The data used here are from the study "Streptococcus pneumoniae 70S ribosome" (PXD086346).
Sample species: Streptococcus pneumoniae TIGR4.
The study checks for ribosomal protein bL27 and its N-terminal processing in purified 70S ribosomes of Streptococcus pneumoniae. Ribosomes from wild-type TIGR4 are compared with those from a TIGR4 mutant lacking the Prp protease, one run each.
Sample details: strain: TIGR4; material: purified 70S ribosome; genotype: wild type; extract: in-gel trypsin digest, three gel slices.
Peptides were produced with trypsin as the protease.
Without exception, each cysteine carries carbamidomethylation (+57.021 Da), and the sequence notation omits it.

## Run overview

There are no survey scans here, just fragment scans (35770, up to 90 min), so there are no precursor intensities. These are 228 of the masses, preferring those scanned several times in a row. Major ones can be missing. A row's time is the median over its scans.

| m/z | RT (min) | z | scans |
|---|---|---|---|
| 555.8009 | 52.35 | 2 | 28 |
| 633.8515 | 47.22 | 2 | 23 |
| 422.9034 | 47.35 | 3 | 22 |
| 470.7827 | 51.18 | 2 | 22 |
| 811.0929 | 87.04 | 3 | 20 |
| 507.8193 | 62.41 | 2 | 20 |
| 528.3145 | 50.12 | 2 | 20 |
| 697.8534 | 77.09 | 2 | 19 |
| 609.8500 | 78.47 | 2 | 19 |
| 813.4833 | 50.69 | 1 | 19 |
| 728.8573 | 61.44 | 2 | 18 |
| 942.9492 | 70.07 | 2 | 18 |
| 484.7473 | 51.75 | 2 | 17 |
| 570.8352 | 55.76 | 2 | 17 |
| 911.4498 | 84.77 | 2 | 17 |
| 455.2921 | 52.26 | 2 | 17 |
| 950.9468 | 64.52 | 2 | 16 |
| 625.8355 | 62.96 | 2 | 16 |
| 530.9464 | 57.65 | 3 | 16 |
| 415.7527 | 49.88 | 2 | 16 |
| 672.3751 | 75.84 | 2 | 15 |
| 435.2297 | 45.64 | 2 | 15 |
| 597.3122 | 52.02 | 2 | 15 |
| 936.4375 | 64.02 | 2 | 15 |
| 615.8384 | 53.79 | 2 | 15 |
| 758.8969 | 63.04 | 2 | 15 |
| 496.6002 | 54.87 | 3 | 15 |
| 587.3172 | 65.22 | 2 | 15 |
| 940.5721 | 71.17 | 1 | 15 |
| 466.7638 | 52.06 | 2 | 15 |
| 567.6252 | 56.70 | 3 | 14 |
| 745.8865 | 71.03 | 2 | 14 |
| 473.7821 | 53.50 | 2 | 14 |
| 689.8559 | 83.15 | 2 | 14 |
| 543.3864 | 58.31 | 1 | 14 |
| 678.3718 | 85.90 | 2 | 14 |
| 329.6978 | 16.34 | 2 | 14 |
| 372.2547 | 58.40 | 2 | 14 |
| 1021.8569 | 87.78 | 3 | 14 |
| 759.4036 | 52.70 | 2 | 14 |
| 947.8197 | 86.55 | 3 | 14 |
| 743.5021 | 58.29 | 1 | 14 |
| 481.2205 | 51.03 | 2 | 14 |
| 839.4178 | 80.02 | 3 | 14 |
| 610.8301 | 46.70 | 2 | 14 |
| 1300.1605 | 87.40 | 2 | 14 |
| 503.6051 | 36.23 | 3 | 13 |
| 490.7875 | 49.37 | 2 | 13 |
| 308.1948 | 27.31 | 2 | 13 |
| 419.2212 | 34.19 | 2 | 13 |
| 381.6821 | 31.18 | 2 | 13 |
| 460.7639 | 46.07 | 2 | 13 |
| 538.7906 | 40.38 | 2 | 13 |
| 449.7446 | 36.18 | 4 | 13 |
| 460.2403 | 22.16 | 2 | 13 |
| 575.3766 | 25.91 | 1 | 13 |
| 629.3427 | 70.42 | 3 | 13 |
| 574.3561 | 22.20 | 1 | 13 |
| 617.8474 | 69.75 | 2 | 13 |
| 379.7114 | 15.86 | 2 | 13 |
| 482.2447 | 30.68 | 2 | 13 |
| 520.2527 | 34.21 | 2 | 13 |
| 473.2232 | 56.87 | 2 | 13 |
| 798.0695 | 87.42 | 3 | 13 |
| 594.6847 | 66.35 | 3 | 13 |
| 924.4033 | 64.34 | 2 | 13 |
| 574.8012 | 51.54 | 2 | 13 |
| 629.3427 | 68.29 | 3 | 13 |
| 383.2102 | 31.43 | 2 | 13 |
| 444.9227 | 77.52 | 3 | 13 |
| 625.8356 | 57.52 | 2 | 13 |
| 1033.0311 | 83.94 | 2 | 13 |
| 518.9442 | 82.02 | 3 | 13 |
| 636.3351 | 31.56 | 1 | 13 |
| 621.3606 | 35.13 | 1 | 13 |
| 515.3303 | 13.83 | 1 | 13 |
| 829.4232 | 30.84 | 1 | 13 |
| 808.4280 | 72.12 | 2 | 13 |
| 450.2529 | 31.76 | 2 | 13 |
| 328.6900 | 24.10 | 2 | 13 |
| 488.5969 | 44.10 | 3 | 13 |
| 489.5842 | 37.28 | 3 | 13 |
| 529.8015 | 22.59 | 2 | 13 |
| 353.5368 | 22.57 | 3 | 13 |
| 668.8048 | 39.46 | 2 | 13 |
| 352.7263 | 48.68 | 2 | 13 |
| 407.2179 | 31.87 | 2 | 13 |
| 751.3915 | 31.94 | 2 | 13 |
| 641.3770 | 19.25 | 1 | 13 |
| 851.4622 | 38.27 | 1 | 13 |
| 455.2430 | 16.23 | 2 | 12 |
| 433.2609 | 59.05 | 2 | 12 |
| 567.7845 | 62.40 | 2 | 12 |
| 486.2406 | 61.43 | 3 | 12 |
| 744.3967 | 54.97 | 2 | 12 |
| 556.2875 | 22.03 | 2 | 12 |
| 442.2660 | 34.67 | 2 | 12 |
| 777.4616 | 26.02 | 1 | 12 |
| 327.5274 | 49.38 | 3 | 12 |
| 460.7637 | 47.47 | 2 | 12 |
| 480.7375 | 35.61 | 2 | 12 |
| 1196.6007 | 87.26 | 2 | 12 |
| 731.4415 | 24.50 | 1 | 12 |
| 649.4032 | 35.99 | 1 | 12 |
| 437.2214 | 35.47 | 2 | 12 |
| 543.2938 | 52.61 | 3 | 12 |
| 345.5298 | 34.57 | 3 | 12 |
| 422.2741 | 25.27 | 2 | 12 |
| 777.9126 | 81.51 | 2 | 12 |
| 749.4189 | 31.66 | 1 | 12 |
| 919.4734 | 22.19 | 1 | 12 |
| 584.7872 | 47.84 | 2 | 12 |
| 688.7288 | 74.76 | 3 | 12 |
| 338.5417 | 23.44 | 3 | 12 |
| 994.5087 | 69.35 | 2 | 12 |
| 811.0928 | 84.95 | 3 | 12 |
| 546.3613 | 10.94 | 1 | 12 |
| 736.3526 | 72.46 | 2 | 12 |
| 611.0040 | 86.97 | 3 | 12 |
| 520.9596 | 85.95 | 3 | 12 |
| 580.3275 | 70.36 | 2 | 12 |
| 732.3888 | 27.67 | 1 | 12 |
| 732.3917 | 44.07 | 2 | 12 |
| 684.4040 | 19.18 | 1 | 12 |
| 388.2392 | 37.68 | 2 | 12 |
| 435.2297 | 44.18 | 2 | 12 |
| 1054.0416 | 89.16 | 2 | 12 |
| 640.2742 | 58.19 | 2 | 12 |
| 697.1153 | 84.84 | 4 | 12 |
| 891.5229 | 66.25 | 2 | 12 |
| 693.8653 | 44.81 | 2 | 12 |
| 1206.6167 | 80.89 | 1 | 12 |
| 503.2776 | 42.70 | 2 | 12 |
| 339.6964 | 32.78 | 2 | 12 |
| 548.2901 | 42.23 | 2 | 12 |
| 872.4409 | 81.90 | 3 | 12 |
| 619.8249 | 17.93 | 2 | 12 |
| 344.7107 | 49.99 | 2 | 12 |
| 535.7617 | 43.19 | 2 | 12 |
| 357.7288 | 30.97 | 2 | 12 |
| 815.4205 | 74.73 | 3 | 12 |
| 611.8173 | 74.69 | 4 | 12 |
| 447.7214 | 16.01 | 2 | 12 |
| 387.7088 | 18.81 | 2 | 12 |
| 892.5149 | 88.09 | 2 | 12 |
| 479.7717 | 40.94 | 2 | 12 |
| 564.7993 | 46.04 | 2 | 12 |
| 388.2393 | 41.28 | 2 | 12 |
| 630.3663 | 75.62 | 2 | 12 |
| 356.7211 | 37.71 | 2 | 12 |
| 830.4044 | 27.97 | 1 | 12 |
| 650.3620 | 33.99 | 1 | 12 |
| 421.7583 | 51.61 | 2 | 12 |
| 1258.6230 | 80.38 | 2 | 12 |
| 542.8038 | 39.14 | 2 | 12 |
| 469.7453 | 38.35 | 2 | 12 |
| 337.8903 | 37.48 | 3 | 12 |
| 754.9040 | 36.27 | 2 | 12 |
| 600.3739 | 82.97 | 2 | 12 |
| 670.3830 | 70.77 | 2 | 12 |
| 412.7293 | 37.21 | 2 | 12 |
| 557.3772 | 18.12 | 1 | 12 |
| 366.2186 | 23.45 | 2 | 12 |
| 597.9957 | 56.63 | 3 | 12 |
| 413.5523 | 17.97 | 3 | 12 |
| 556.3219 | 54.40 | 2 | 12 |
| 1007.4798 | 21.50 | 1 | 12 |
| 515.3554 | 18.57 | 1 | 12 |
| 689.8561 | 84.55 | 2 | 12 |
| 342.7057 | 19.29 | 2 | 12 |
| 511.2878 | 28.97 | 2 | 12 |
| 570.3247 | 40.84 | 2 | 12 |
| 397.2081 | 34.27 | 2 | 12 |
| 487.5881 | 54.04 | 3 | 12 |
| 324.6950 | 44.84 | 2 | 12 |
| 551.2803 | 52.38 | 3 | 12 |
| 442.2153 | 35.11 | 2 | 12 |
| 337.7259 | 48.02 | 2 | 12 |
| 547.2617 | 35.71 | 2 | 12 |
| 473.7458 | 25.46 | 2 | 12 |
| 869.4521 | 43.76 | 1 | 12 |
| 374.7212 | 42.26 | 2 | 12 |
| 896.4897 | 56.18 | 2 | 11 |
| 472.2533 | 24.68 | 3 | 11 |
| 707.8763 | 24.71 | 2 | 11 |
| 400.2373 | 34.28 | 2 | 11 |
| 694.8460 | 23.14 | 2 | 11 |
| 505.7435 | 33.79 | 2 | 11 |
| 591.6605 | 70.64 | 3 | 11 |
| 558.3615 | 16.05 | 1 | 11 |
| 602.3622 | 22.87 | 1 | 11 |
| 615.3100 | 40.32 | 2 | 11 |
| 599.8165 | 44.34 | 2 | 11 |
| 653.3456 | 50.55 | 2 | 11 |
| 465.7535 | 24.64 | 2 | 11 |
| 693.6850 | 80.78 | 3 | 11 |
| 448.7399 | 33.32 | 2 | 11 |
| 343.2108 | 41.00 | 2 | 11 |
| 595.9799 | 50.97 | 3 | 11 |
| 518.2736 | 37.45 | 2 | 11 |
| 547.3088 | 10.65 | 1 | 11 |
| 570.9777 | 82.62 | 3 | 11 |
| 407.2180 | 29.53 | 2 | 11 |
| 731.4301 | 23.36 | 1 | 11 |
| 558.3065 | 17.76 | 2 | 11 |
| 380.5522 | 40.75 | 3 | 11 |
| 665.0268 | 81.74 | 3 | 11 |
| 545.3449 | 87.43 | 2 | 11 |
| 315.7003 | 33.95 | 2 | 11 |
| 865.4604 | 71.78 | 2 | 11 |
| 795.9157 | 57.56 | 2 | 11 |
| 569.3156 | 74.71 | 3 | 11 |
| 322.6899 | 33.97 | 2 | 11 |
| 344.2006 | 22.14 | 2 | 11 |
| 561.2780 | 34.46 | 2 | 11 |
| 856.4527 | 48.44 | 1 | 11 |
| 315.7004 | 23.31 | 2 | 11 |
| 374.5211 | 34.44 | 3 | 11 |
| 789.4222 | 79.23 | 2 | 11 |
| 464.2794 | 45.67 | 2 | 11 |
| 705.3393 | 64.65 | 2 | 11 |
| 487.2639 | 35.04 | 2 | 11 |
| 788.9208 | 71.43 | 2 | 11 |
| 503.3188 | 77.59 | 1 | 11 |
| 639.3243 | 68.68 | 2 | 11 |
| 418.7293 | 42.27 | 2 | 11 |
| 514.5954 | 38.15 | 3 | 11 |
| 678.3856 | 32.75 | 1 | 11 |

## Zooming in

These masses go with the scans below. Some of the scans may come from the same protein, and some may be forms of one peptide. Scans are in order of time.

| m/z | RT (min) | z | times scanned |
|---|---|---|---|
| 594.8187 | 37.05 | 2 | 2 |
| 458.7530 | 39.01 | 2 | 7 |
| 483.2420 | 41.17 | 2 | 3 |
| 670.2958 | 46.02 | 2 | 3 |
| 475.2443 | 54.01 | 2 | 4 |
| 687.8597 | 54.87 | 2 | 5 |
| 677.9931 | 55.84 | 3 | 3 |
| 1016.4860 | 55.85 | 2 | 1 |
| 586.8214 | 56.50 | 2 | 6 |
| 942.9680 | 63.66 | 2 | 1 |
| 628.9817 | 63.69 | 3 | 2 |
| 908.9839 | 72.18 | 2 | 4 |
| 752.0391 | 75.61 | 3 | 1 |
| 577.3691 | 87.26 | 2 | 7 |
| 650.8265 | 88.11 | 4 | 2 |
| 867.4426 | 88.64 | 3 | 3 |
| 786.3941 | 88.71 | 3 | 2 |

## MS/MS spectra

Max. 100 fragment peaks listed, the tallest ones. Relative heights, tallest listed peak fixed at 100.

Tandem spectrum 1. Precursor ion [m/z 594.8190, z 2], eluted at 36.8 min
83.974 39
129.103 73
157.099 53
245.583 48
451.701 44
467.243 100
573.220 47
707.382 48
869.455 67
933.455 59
Top hit: VGVPEM[Oxidation]AQITK, probable
Peak assignments: y6 (707.382), y8 (933.455), y8²⁺ (467.243), b2 (157.099), a2 (129.103)

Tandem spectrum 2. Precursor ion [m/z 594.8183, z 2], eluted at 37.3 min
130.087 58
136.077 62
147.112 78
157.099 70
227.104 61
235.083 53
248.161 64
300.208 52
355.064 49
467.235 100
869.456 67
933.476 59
The same precursor as scan 1 and at about the same time. Recurring here: that scan's b2, y8 and y8²⁺.
Top hit: VGVPEM[Oxidation]AQITK, probable
Peak assignments: y1 (147.112), y2 (248.161), y8 (933.476), y8²⁺ (467.235), b2 (157.099), y1-NH3 (130.087), int PE (227.104)

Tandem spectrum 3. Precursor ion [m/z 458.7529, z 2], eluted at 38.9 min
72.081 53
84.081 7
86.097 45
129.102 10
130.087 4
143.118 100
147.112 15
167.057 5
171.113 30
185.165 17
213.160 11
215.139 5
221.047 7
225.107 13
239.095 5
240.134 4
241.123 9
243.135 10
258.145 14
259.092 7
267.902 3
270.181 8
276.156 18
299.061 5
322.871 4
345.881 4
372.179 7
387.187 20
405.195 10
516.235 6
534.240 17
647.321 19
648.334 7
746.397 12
Top hit: GLVLEEEK, secure
Peak assignments: y1 (147.112), y2 (276.156), y3 (405.195), y4 (534.240), y5 (647.321), y6 (746.397), b2 (171.113), b3 (270.181), y1-H2O (129.102), y1-NH3 (130.087), y2-H2O (258.145), y3-H2O (387.187), y4-H2O (516.235), a2 (143.118), int LV-CO (185.165), int LV (213.160), int LE-CO (215.139), int LE (243.135), int EE (259.092), int LEE (372.179), Imm-V (72.081), Imm-K-NH3 (84.081), Imm-L/I (86.097)

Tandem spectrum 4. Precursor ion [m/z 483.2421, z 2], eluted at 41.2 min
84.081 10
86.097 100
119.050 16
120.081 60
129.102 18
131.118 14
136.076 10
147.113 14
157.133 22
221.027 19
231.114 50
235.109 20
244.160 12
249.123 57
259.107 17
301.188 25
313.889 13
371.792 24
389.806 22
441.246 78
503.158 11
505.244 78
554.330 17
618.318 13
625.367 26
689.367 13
Top hit: EFAIGM[Oxidation]GPK, secure
Peak assignments: y1 (147.113), y3 (301.188), y5 (505.244), y6 (618.318), y7 (689.367), y1-H2O (129.102), y5-CH4SO (441.246), y6-CH4SO (554.330), y7-CH4SO (625.367), b2-H2O (259.107), a2 (249.123), Imm-K-NH3 (84.081), Imm-L/I (86.097), Imm-F (120.081)

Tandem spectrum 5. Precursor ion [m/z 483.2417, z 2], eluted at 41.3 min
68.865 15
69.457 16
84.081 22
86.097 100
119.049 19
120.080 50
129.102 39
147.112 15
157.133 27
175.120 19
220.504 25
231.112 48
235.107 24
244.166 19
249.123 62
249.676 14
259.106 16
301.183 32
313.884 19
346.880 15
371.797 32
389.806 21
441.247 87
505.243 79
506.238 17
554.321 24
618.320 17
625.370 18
Same precursor as scan 4 and at about the same time. Recurring here: that scan's y1, y3, y5 and y6.
Top hit: EFAIGM[Oxidation]GPK, secure
Peak assignments: y1 (147.112), y2 (244.166), y3 (301.183), y5 (505.243), y6 (618.320), y1-H2O (129.102), y6-CH4SO (554.321), b2-H2O (259.106), a2 (249.123), Imm-K-NH3 (84.081), Imm-L/I (86.097), Imm-F (120.080)

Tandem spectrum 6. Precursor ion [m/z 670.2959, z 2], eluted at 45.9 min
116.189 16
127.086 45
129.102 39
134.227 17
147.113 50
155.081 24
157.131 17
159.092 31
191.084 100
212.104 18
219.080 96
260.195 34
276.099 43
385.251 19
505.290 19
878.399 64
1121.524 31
Top hit: M[Oxidation]AGWGDDTTEIK, probable
Peak assignments: y1 (147.113), y2 (260.195), y8 (878.399), y10 (1121.524), b2 (219.080), b3 (276.099), y1-H2O (129.102), b2-CH4SO (155.081), b3-CH4SO (212.104), a2 (191.084), Imm-W (159.092)

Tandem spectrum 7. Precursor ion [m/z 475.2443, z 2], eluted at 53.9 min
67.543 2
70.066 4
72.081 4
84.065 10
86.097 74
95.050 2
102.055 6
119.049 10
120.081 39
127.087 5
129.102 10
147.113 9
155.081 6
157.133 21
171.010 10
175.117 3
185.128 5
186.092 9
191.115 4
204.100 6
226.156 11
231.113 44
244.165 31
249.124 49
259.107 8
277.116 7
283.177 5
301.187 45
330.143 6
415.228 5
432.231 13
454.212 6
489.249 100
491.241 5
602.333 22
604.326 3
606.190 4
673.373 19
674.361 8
Compared with scan 5, the neutral mass is about 15.99 Da lighter. The peaks in common include that scan's y1, y2 and y3. Moved by the same mass: scan 5's y5 to 489.249, y6 to 602.333.
Top hit: EFAIGMGPK, secure
Peak assignments: y1 (147.113), y2 (244.165), y3 (301.187), y4 (432.231), y5 (489.249), y6 (602.333), y7 (673.373), b2 (277.116), y1-H2O (129.102), y2-H2O (226.156), y3-H2O (283.177), b2-H2O (259.107), b3-H2O (330.143), a1 (102.055), a2 (249.124), int GP-CO (127.087), int GP (155.081), int AI-CO (157.133), int AI (185.128), Imm-P (70.066), Imm-L/I (86.097), Imm-F (120.081)

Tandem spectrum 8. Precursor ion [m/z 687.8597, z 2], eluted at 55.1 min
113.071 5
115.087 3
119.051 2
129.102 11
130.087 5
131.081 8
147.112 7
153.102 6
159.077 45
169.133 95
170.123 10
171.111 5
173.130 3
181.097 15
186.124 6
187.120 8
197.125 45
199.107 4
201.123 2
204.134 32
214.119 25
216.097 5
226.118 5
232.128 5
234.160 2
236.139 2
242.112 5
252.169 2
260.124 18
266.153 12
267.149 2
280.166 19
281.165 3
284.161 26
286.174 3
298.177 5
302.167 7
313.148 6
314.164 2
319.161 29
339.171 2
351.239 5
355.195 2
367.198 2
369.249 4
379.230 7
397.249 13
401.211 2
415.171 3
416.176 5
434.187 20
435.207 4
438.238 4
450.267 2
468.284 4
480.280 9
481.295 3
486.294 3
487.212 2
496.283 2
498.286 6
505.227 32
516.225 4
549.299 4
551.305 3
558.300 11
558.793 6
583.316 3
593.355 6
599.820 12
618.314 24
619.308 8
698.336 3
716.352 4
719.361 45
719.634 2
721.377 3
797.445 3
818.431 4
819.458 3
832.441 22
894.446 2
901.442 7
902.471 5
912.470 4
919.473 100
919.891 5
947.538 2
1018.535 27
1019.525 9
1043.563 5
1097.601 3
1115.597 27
Top hit: TGTPVSLTLADDGK, secure
Peak assignments: y1 (147.112), y2 (204.134), y3 (319.161), y4 (434.187), y5 (505.227), y6 (618.314), y7 (719.361), y8 (832.441), y9 (919.473), y10 (1018.535), y11 (1115.597), y11²⁺ (558.300), b2 (159.077), b3 (260.124), y1-H2O (129.102), y1-NH3 (130.087), y2-H2O (186.124), y4-H2O (416.176), y5-H2O (487.212), y11-H2O²⁺ (549.299), y12-H2O²⁺ (599.820), b3-H2O (242.112), b4-H2O (339.171), b5-H2O (438.238), a2 (131.081), a3 (232.128), int TP-CO (171.111), int SL-CO (173.130), int TP-H2O (181.097), int TP (199.107), int SL (201.123), int TPV-H2O (280.166), int PVS (284.161), int TLA (286.174), int TPV (298.177), int GTPV (355.195)

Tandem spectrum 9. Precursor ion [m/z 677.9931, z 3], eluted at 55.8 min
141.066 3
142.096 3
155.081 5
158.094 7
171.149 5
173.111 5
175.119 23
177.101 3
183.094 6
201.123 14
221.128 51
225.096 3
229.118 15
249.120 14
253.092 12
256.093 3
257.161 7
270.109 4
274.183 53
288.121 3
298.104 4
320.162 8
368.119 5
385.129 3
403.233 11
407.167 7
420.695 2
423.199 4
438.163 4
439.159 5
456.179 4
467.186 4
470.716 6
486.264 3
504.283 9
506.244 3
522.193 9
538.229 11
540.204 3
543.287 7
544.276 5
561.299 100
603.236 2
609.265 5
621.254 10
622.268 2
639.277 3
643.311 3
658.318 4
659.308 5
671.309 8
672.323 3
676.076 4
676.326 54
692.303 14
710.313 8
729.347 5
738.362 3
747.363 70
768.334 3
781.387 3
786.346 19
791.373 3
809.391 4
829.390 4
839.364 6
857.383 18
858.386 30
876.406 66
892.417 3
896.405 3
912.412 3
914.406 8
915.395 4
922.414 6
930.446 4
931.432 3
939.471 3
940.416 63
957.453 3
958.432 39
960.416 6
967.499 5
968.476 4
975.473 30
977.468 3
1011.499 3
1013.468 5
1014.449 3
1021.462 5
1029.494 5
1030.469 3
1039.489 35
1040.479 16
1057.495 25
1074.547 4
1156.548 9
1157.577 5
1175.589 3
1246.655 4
Top hit: TFAVDHDATVVEADGTEVR, secure
Peak assignments: y1 (175.119), y2 (274.183), y3 (403.233), y4 (504.283), y5 (561.299), y6 (676.326), y7 (747.363), y8 (876.406), y9 (975.473), y10 (1074.547), y11 (1175.589), y17²⁺ (892.417), b2 (249.120), b3 (320.162), b6 (671.309), b7 (786.346), b8 (857.383), b9 (958.432), b10 (1057.495), b11 (1156.548), b12²⁺ (643.311), y1-NH3 (158.094), y2-NH3 (257.161), y4-H2O (486.264), y5-H2O (543.287), y5-NH3 (544.276), y6-H2O (658.318), y6-NH3 (659.308), y7-H2O (729.347), y8-H2O (858.386), y9-H2O (957.453), y11-H2O (1157.577), b7-H2O (768.334), b8-H2O (839.364), b9-H2O (940.416), b9-H2O²⁺ (470.716), b10-H2O (1039.489), a2 (221.128), a10 (1029.494), parent-NH3³⁺ (672.323), int TV (201.123), int VE (229.118), int DH (253.092), int DAT-H2O (270.109), int DAT (288.121), int DHD (368.119), int AVDH (423.199), int DHDA (439.159), int VDHD (467.186)

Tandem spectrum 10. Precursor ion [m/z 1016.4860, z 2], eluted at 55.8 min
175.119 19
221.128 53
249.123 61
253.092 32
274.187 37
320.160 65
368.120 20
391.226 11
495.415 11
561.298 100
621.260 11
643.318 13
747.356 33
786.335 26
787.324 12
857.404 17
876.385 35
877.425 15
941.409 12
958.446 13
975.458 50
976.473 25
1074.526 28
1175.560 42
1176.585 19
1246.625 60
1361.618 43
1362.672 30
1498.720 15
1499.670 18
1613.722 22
The same neutral mass as scan 9, at another charge and at about the same time. The peaks in common include scan 9's b7, b12²⁺, y1, y2, y5, y7, y9 and y10.
Top hit: TFAVDHDATVVEADGTEVR, secure
Peak assignments: y1 (175.119), y2 (274.187), y5 (561.298), y7 (747.356), y9 (975.458), y10 (1074.526), y12 (1246.625), y14 (1498.720), y15 (1613.722), b2 (249.123), b3 (320.160), b7 (786.335), b12²⁺ (643.318), y9-NH3 (958.446), a2 (221.128), int DH (253.092), int DHD (368.120)

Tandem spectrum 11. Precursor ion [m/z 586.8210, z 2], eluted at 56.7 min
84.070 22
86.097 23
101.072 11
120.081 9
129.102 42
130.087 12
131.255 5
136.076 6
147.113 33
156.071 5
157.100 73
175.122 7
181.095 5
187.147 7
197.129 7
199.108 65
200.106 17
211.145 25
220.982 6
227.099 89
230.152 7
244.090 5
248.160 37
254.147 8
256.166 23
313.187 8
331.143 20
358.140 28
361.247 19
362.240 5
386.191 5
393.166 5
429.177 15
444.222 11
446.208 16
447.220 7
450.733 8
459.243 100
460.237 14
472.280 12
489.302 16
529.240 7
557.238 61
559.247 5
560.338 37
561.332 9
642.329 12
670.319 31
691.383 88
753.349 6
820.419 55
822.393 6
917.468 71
Against scan 2, this peptide measures about 15.99 Da lighter. Shared peaks include scan 2's b2, y1 and y2. Shifted by that mass, divided by the ion's charge: that scan's y8 to 917.468, y8²⁺ to 459.243.
Top hit: VGVPEMAQITK, secure
Peak assignments: y1 (147.113), y2 (248.160), y3 (361.247), y4 (489.302), y5 (560.338), y6 (691.383), y7 (820.419), y8 (917.468), y8²⁺ (459.243), b2 (157.100), b3 (256.166), y1-NH3 (130.087), y2-H2O (230.152), y4-NH3 (472.280), y8-NH3²⁺ (450.733), a2 (129.102), int VP (197.129), int AQI (313.187), int MAQ (331.143), int PEMAQ (557.238), Imm-L/I (86.097), Imm-Q (101.072)

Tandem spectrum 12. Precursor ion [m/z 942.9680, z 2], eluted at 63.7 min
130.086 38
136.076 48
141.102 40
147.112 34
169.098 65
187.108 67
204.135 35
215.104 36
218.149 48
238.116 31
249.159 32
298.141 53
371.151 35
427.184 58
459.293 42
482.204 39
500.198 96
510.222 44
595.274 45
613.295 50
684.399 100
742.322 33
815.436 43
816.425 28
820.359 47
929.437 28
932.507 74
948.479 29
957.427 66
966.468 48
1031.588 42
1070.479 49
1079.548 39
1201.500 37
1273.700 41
Top hit: DVDTNQFHIMPQGALAK, secure
Peak assignments: y1 (147.112), y2 (218.149), y5 (459.293), y7 (684.399), y8 (815.436), b2 (215.104), b7 (820.359), b9 (1070.479), b13²⁺ (742.322), y1-NH3 (130.086), a2 (187.108)

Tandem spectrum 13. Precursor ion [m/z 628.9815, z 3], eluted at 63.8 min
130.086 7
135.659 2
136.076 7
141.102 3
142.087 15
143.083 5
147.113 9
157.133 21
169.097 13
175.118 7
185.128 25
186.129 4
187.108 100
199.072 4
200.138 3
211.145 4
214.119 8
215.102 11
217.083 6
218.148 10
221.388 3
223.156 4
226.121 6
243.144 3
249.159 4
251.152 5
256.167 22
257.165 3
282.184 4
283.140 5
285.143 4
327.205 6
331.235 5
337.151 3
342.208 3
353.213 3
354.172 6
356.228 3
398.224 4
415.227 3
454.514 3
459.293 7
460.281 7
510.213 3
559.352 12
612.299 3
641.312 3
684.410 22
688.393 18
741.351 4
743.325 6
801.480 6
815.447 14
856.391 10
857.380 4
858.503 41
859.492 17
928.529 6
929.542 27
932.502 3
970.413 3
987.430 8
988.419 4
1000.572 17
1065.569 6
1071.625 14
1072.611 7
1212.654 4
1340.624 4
Same neutral mass as scan 12, at another charge and at about the same time. Recurring here: scan 12's b2, y1, y2, y5, y7 and y8.
Top hit: DVDTNQFHIMPQGALAK, secure
Peak assignments: y1 (147.113), y2 (218.148), y3 (331.235), y5 (459.293), y7 (684.410), y8 (815.447), y9 (928.529), y10 (1065.569), y11 (1212.654), b2 (215.102), y1-NH3 (130.086), y2-H2O (200.138), a2 (187.108), int PQG (283.140)
Likely co-fragmented peptide: ALAAAGLEVTAIR, charge 2, m/z 628.37; its peaks: y1 (175.118), b2 (185.128), b3 (256.167), b4 (327.205), y5 (559.352), y7 (801.480), y8 (858.503), y9 (929.542), y10 (1000.572)

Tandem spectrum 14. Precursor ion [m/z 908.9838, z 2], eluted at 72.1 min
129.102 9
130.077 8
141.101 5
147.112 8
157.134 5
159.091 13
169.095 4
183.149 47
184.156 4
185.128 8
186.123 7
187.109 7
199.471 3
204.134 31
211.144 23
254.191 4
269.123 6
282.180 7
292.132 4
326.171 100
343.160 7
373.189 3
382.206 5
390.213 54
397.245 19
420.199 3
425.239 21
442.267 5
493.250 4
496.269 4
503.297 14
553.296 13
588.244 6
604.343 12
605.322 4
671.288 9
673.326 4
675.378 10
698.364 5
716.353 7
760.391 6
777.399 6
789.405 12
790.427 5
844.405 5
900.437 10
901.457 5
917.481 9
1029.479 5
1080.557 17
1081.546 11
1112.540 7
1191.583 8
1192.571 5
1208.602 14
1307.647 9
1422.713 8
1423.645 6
Top hit: IAPLDVQYQNATIWGK, secure
Peak assignments: y1 (147.112), y2 (204.134), y3 (390.213), y4 (503.297), y5 (604.343), y6 (675.378), y8 (917.481), y10 (1208.602), b2 (185.128), b3 (282.180), y1-H2O (129.102), y2-H2O (186.123), y2-NH3 (187.109), y3-NH3 (373.189), y10-NH3 (1191.583), a2 (157.134), int PLD (326.171), int DVQ (343.160), int PLDV (425.239), int PLDVQ (553.296), Imm-W (159.091)

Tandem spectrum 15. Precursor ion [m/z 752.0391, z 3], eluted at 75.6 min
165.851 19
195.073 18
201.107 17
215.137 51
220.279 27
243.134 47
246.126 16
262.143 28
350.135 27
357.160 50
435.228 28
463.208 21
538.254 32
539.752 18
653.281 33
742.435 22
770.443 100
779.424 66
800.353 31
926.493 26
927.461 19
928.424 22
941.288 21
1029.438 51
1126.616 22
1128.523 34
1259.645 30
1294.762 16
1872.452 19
Top hit: KLDQTALPMQVTQFDFEDK, probable
Peak assignments: y2 (262.143), y4 (538.254), y5 (653.281), y6 (800.353), y9 (1128.523), b7 (770.443), int PMQ (357.160)

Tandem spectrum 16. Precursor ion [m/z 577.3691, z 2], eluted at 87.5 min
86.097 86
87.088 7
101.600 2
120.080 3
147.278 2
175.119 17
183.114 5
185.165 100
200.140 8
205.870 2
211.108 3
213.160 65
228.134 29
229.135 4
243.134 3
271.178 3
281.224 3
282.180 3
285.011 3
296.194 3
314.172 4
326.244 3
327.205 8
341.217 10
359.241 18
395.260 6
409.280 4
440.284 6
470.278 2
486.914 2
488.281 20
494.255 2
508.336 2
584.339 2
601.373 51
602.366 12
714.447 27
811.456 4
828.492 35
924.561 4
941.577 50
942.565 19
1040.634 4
Top hit: IVLNILEAIR, secure
Peak assignments: y1 (175.119), y3 (359.241), y4 (488.281), y5 (601.373), y6 (714.447), y7 (828.492), y8 (941.577), y9 (1040.634), b2 (213.160), b3 (326.244), b4 (440.284), y2-NH3 (271.178), y4-H2O (470.278), y5-NH3 (584.339), y7-NH3 (811.456), y8-NH3 (924.561), a2 (185.165), int LN-CO (200.140), int LN (228.134), int LE (243.134), int LEA (314.172), int VLN (327.205), int LNI (341.217), Imm-L/I (86.097), int LN iso1 (229.135)

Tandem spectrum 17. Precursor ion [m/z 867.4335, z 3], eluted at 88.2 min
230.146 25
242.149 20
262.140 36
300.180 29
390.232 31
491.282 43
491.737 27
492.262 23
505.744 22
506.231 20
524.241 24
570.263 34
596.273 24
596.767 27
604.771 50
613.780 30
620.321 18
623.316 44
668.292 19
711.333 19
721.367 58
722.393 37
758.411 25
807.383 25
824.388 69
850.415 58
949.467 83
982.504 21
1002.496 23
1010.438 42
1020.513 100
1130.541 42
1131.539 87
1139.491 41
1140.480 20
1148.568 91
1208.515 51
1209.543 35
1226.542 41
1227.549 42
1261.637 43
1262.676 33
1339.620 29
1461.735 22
Top hit: IGSHEVSNWESLIQAVETETKDK, secure
Peak assignments: y2 (262.140), y3 (390.232), y4 (491.282), y5 (620.321), y6 (721.367), y7 (850.415), y8 (949.467), y9 (1020.513), y10 (1148.568), b5 (524.241), b6 (623.316), b8 (824.388), b9²⁺ (505.744), b10 (1139.491), b10²⁺ (570.263), b11 (1226.542), b11²⁺ (613.780), b12 (1339.620), y9-H2O (1002.496), y10-NH3 (1131.539), y13-H2O²⁺ (722.393), b5-H2O (506.231), b11-H2O (1208.515), b11-H2O²⁺ (604.771), a3 (230.146), int IQ (242.149), b11 iso1 (1227.549)

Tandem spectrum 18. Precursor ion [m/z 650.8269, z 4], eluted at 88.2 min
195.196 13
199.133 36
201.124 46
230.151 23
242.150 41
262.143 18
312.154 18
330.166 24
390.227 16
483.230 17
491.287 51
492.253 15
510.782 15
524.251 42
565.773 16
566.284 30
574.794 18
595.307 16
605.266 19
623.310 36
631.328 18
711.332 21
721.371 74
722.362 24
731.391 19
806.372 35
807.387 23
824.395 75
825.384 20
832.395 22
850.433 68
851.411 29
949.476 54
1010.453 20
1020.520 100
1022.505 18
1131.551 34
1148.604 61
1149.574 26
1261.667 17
Same neutral mass as scan 17, in a different charge state and at about the same time. Recurring here: that scan's b6, b8, y2, y3, y4, y6, y8 and y9.
Top hit: IGSHEVSNWESLIQAVETETKDK, secure
Peak assignments: y2 (262.143), y3 (390.227), y4 (491.287), y6 (721.371), y8 (949.476), y9 (1020.520), y10²⁺ (574.794), y11 (1261.667), y11²⁺ (631.328), y13²⁺ (731.391), b5 (524.251), b6 (623.310), b8 (824.395), b9 (1010.453), y7-H2O (832.395), y10-NH3 (1131.551), y10-NH3²⁺ (566.284), b8-H2O (806.372), b11-NH3²⁺ (605.266), a3 (230.151), int SL (201.124), int IQ (242.150), int ESL-H2O (312.154), int ESL (330.166)

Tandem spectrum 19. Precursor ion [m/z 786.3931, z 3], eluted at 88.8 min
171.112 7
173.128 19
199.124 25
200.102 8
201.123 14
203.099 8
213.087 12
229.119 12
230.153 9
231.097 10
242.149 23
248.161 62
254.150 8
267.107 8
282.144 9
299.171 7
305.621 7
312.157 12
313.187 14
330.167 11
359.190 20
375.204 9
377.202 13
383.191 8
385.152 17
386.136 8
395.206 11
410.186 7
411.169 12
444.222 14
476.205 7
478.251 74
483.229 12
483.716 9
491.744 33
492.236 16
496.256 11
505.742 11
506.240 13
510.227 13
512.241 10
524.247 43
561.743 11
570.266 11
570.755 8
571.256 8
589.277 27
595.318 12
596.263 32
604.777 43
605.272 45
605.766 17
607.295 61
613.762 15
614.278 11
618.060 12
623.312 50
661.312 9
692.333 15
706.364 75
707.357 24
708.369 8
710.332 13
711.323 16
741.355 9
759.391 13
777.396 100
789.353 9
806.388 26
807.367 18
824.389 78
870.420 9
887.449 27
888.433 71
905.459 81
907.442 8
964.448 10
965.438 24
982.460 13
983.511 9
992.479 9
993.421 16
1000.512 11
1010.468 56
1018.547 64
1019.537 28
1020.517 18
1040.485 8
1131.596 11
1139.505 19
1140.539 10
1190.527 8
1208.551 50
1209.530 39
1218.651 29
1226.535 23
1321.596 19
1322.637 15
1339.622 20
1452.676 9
Compared with scan 18, this peptide measures about 243.12 Da lighter. The peaks in common include that scan's b5, b6, b8 and b9. Moved by the same mass: that scan's y4 to 248.161 (y2 here), y6 to 478.251 (y4 here), y8 to 706.364 (y6 here), y9 to 777.396 (y7 here), y11 to 1018.547 (y9 here).
Top hit: IGSHEVSNWESLIQAVETETK, secure
Peak assignments: y2 (248.161), y3 (377.202), y4 (478.251), y5 (607.295), y6 (706.364), y7 (777.396), y8 (905.459), y9 (1018.547), y11 (1218.651), b2 (171.112), b4 (395.206), b5 (524.247), b6 (623.312), b6²⁺ (312.157), b8 (824.389), b9 (1010.468), b9²⁺ (505.742), b10 (1139.505), b10²⁺ (570.266), b11 (1226.535), b12 (1339.622), y3-H2O (359.190), y5-H2O (589.277), y7-H2O (759.391), y8-H2O (887.449), y8-NH3 (888.433), y8-H2O²⁺ (444.222), y9-H2O (1000.512), b5-H2O (506.240), b7-H2O (692.333), b8-H2O (806.388), b8-NH3 (807.367), b10-NH3²⁺ (561.743), b11-H2O (1208.551), b11-NH3 (1209.530), b11-H2O²⁺ (604.777), b11-NH3²⁺ (605.272), b12-H2O (1321.596), b12-H2O²⁺ (661.312), b18-NH3²⁺ (982.460), a3 (230.153), a6 (595.318), int SL-CO (173.128), int QA (200.102), int SL (201.123), int ET-H2O (213.087), int EV (229.119), int ET (231.097), int IQ (242.149), int HE (267.107), int QAV (299.171), int IQA (313.187), int ESL (330.167)

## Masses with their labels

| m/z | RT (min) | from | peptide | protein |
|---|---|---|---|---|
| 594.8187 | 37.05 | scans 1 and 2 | VGVPEM[Oxidation]AQITK | SP_0263 |
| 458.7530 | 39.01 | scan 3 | GLVLEEEK | SP_0263 (or a close relative) |
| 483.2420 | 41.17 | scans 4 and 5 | EFAIGM[Oxidation]GPK | SP_0263 (or a close relative) |
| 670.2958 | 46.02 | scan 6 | M[Oxidation]AGWGDDTTEIK | SP_0263 (or a close relative) |
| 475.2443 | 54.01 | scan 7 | EFAIGMGPK | SP_0263 (or a close relative) |
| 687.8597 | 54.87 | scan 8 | TGTPVSLTLADDGK | SP_0263 (or a close relative) |
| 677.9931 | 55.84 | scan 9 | TFAVDHDATVVEADGTEVR | SP_0263 (or a close relative) |
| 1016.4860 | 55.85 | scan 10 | TFAVDHDATVVEADGTEVR | SP_0263 (or a close relative) |
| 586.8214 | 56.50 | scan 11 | VGVPEMAQITK | SP_0263 |
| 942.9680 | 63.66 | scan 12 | DVDTNQFHIMPQGALAK | SP_0263 (or a close relative) |
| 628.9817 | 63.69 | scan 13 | DVDTNQFHIMPQGALAK | SP_0263 (or a close relative) |
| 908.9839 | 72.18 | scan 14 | IAPLDVQYQNATIWGK | SP_0263 (or a close relative) |
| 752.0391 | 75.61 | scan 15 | KLDQTALPMQVTQFDFEDK | SP_0263 (or a close relative) |
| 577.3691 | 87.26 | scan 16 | IVLNILEAIR | SP_0263 (or a close relative) |
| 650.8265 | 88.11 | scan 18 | IGSHEVSNWESLIQAVETETKDK | SP_0263 (or a close relative) |
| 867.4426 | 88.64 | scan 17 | IGSHEVSNWESLIQAVETETKDK | SP_0263 (or a close relative) |
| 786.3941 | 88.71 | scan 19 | IGSHEVSNWESLIQAVETETK | SP_0263 (or a close relative) |

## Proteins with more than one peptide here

- Scans 1, 2, 3, 4, 5, 6, 7, 8, 9, 10, 11, 12, 13, 14, 15, 16, 17, 18 and 19: 12 peptides of Putative zinc metalloprotease SP_0263 (SP_0263, Q97SR2). These scans cover residues 35-43, 68-93, 103-121, 126-168, 199-249 and 372-381 of its 419 residues. 11 of the peptides could also come from a close relative.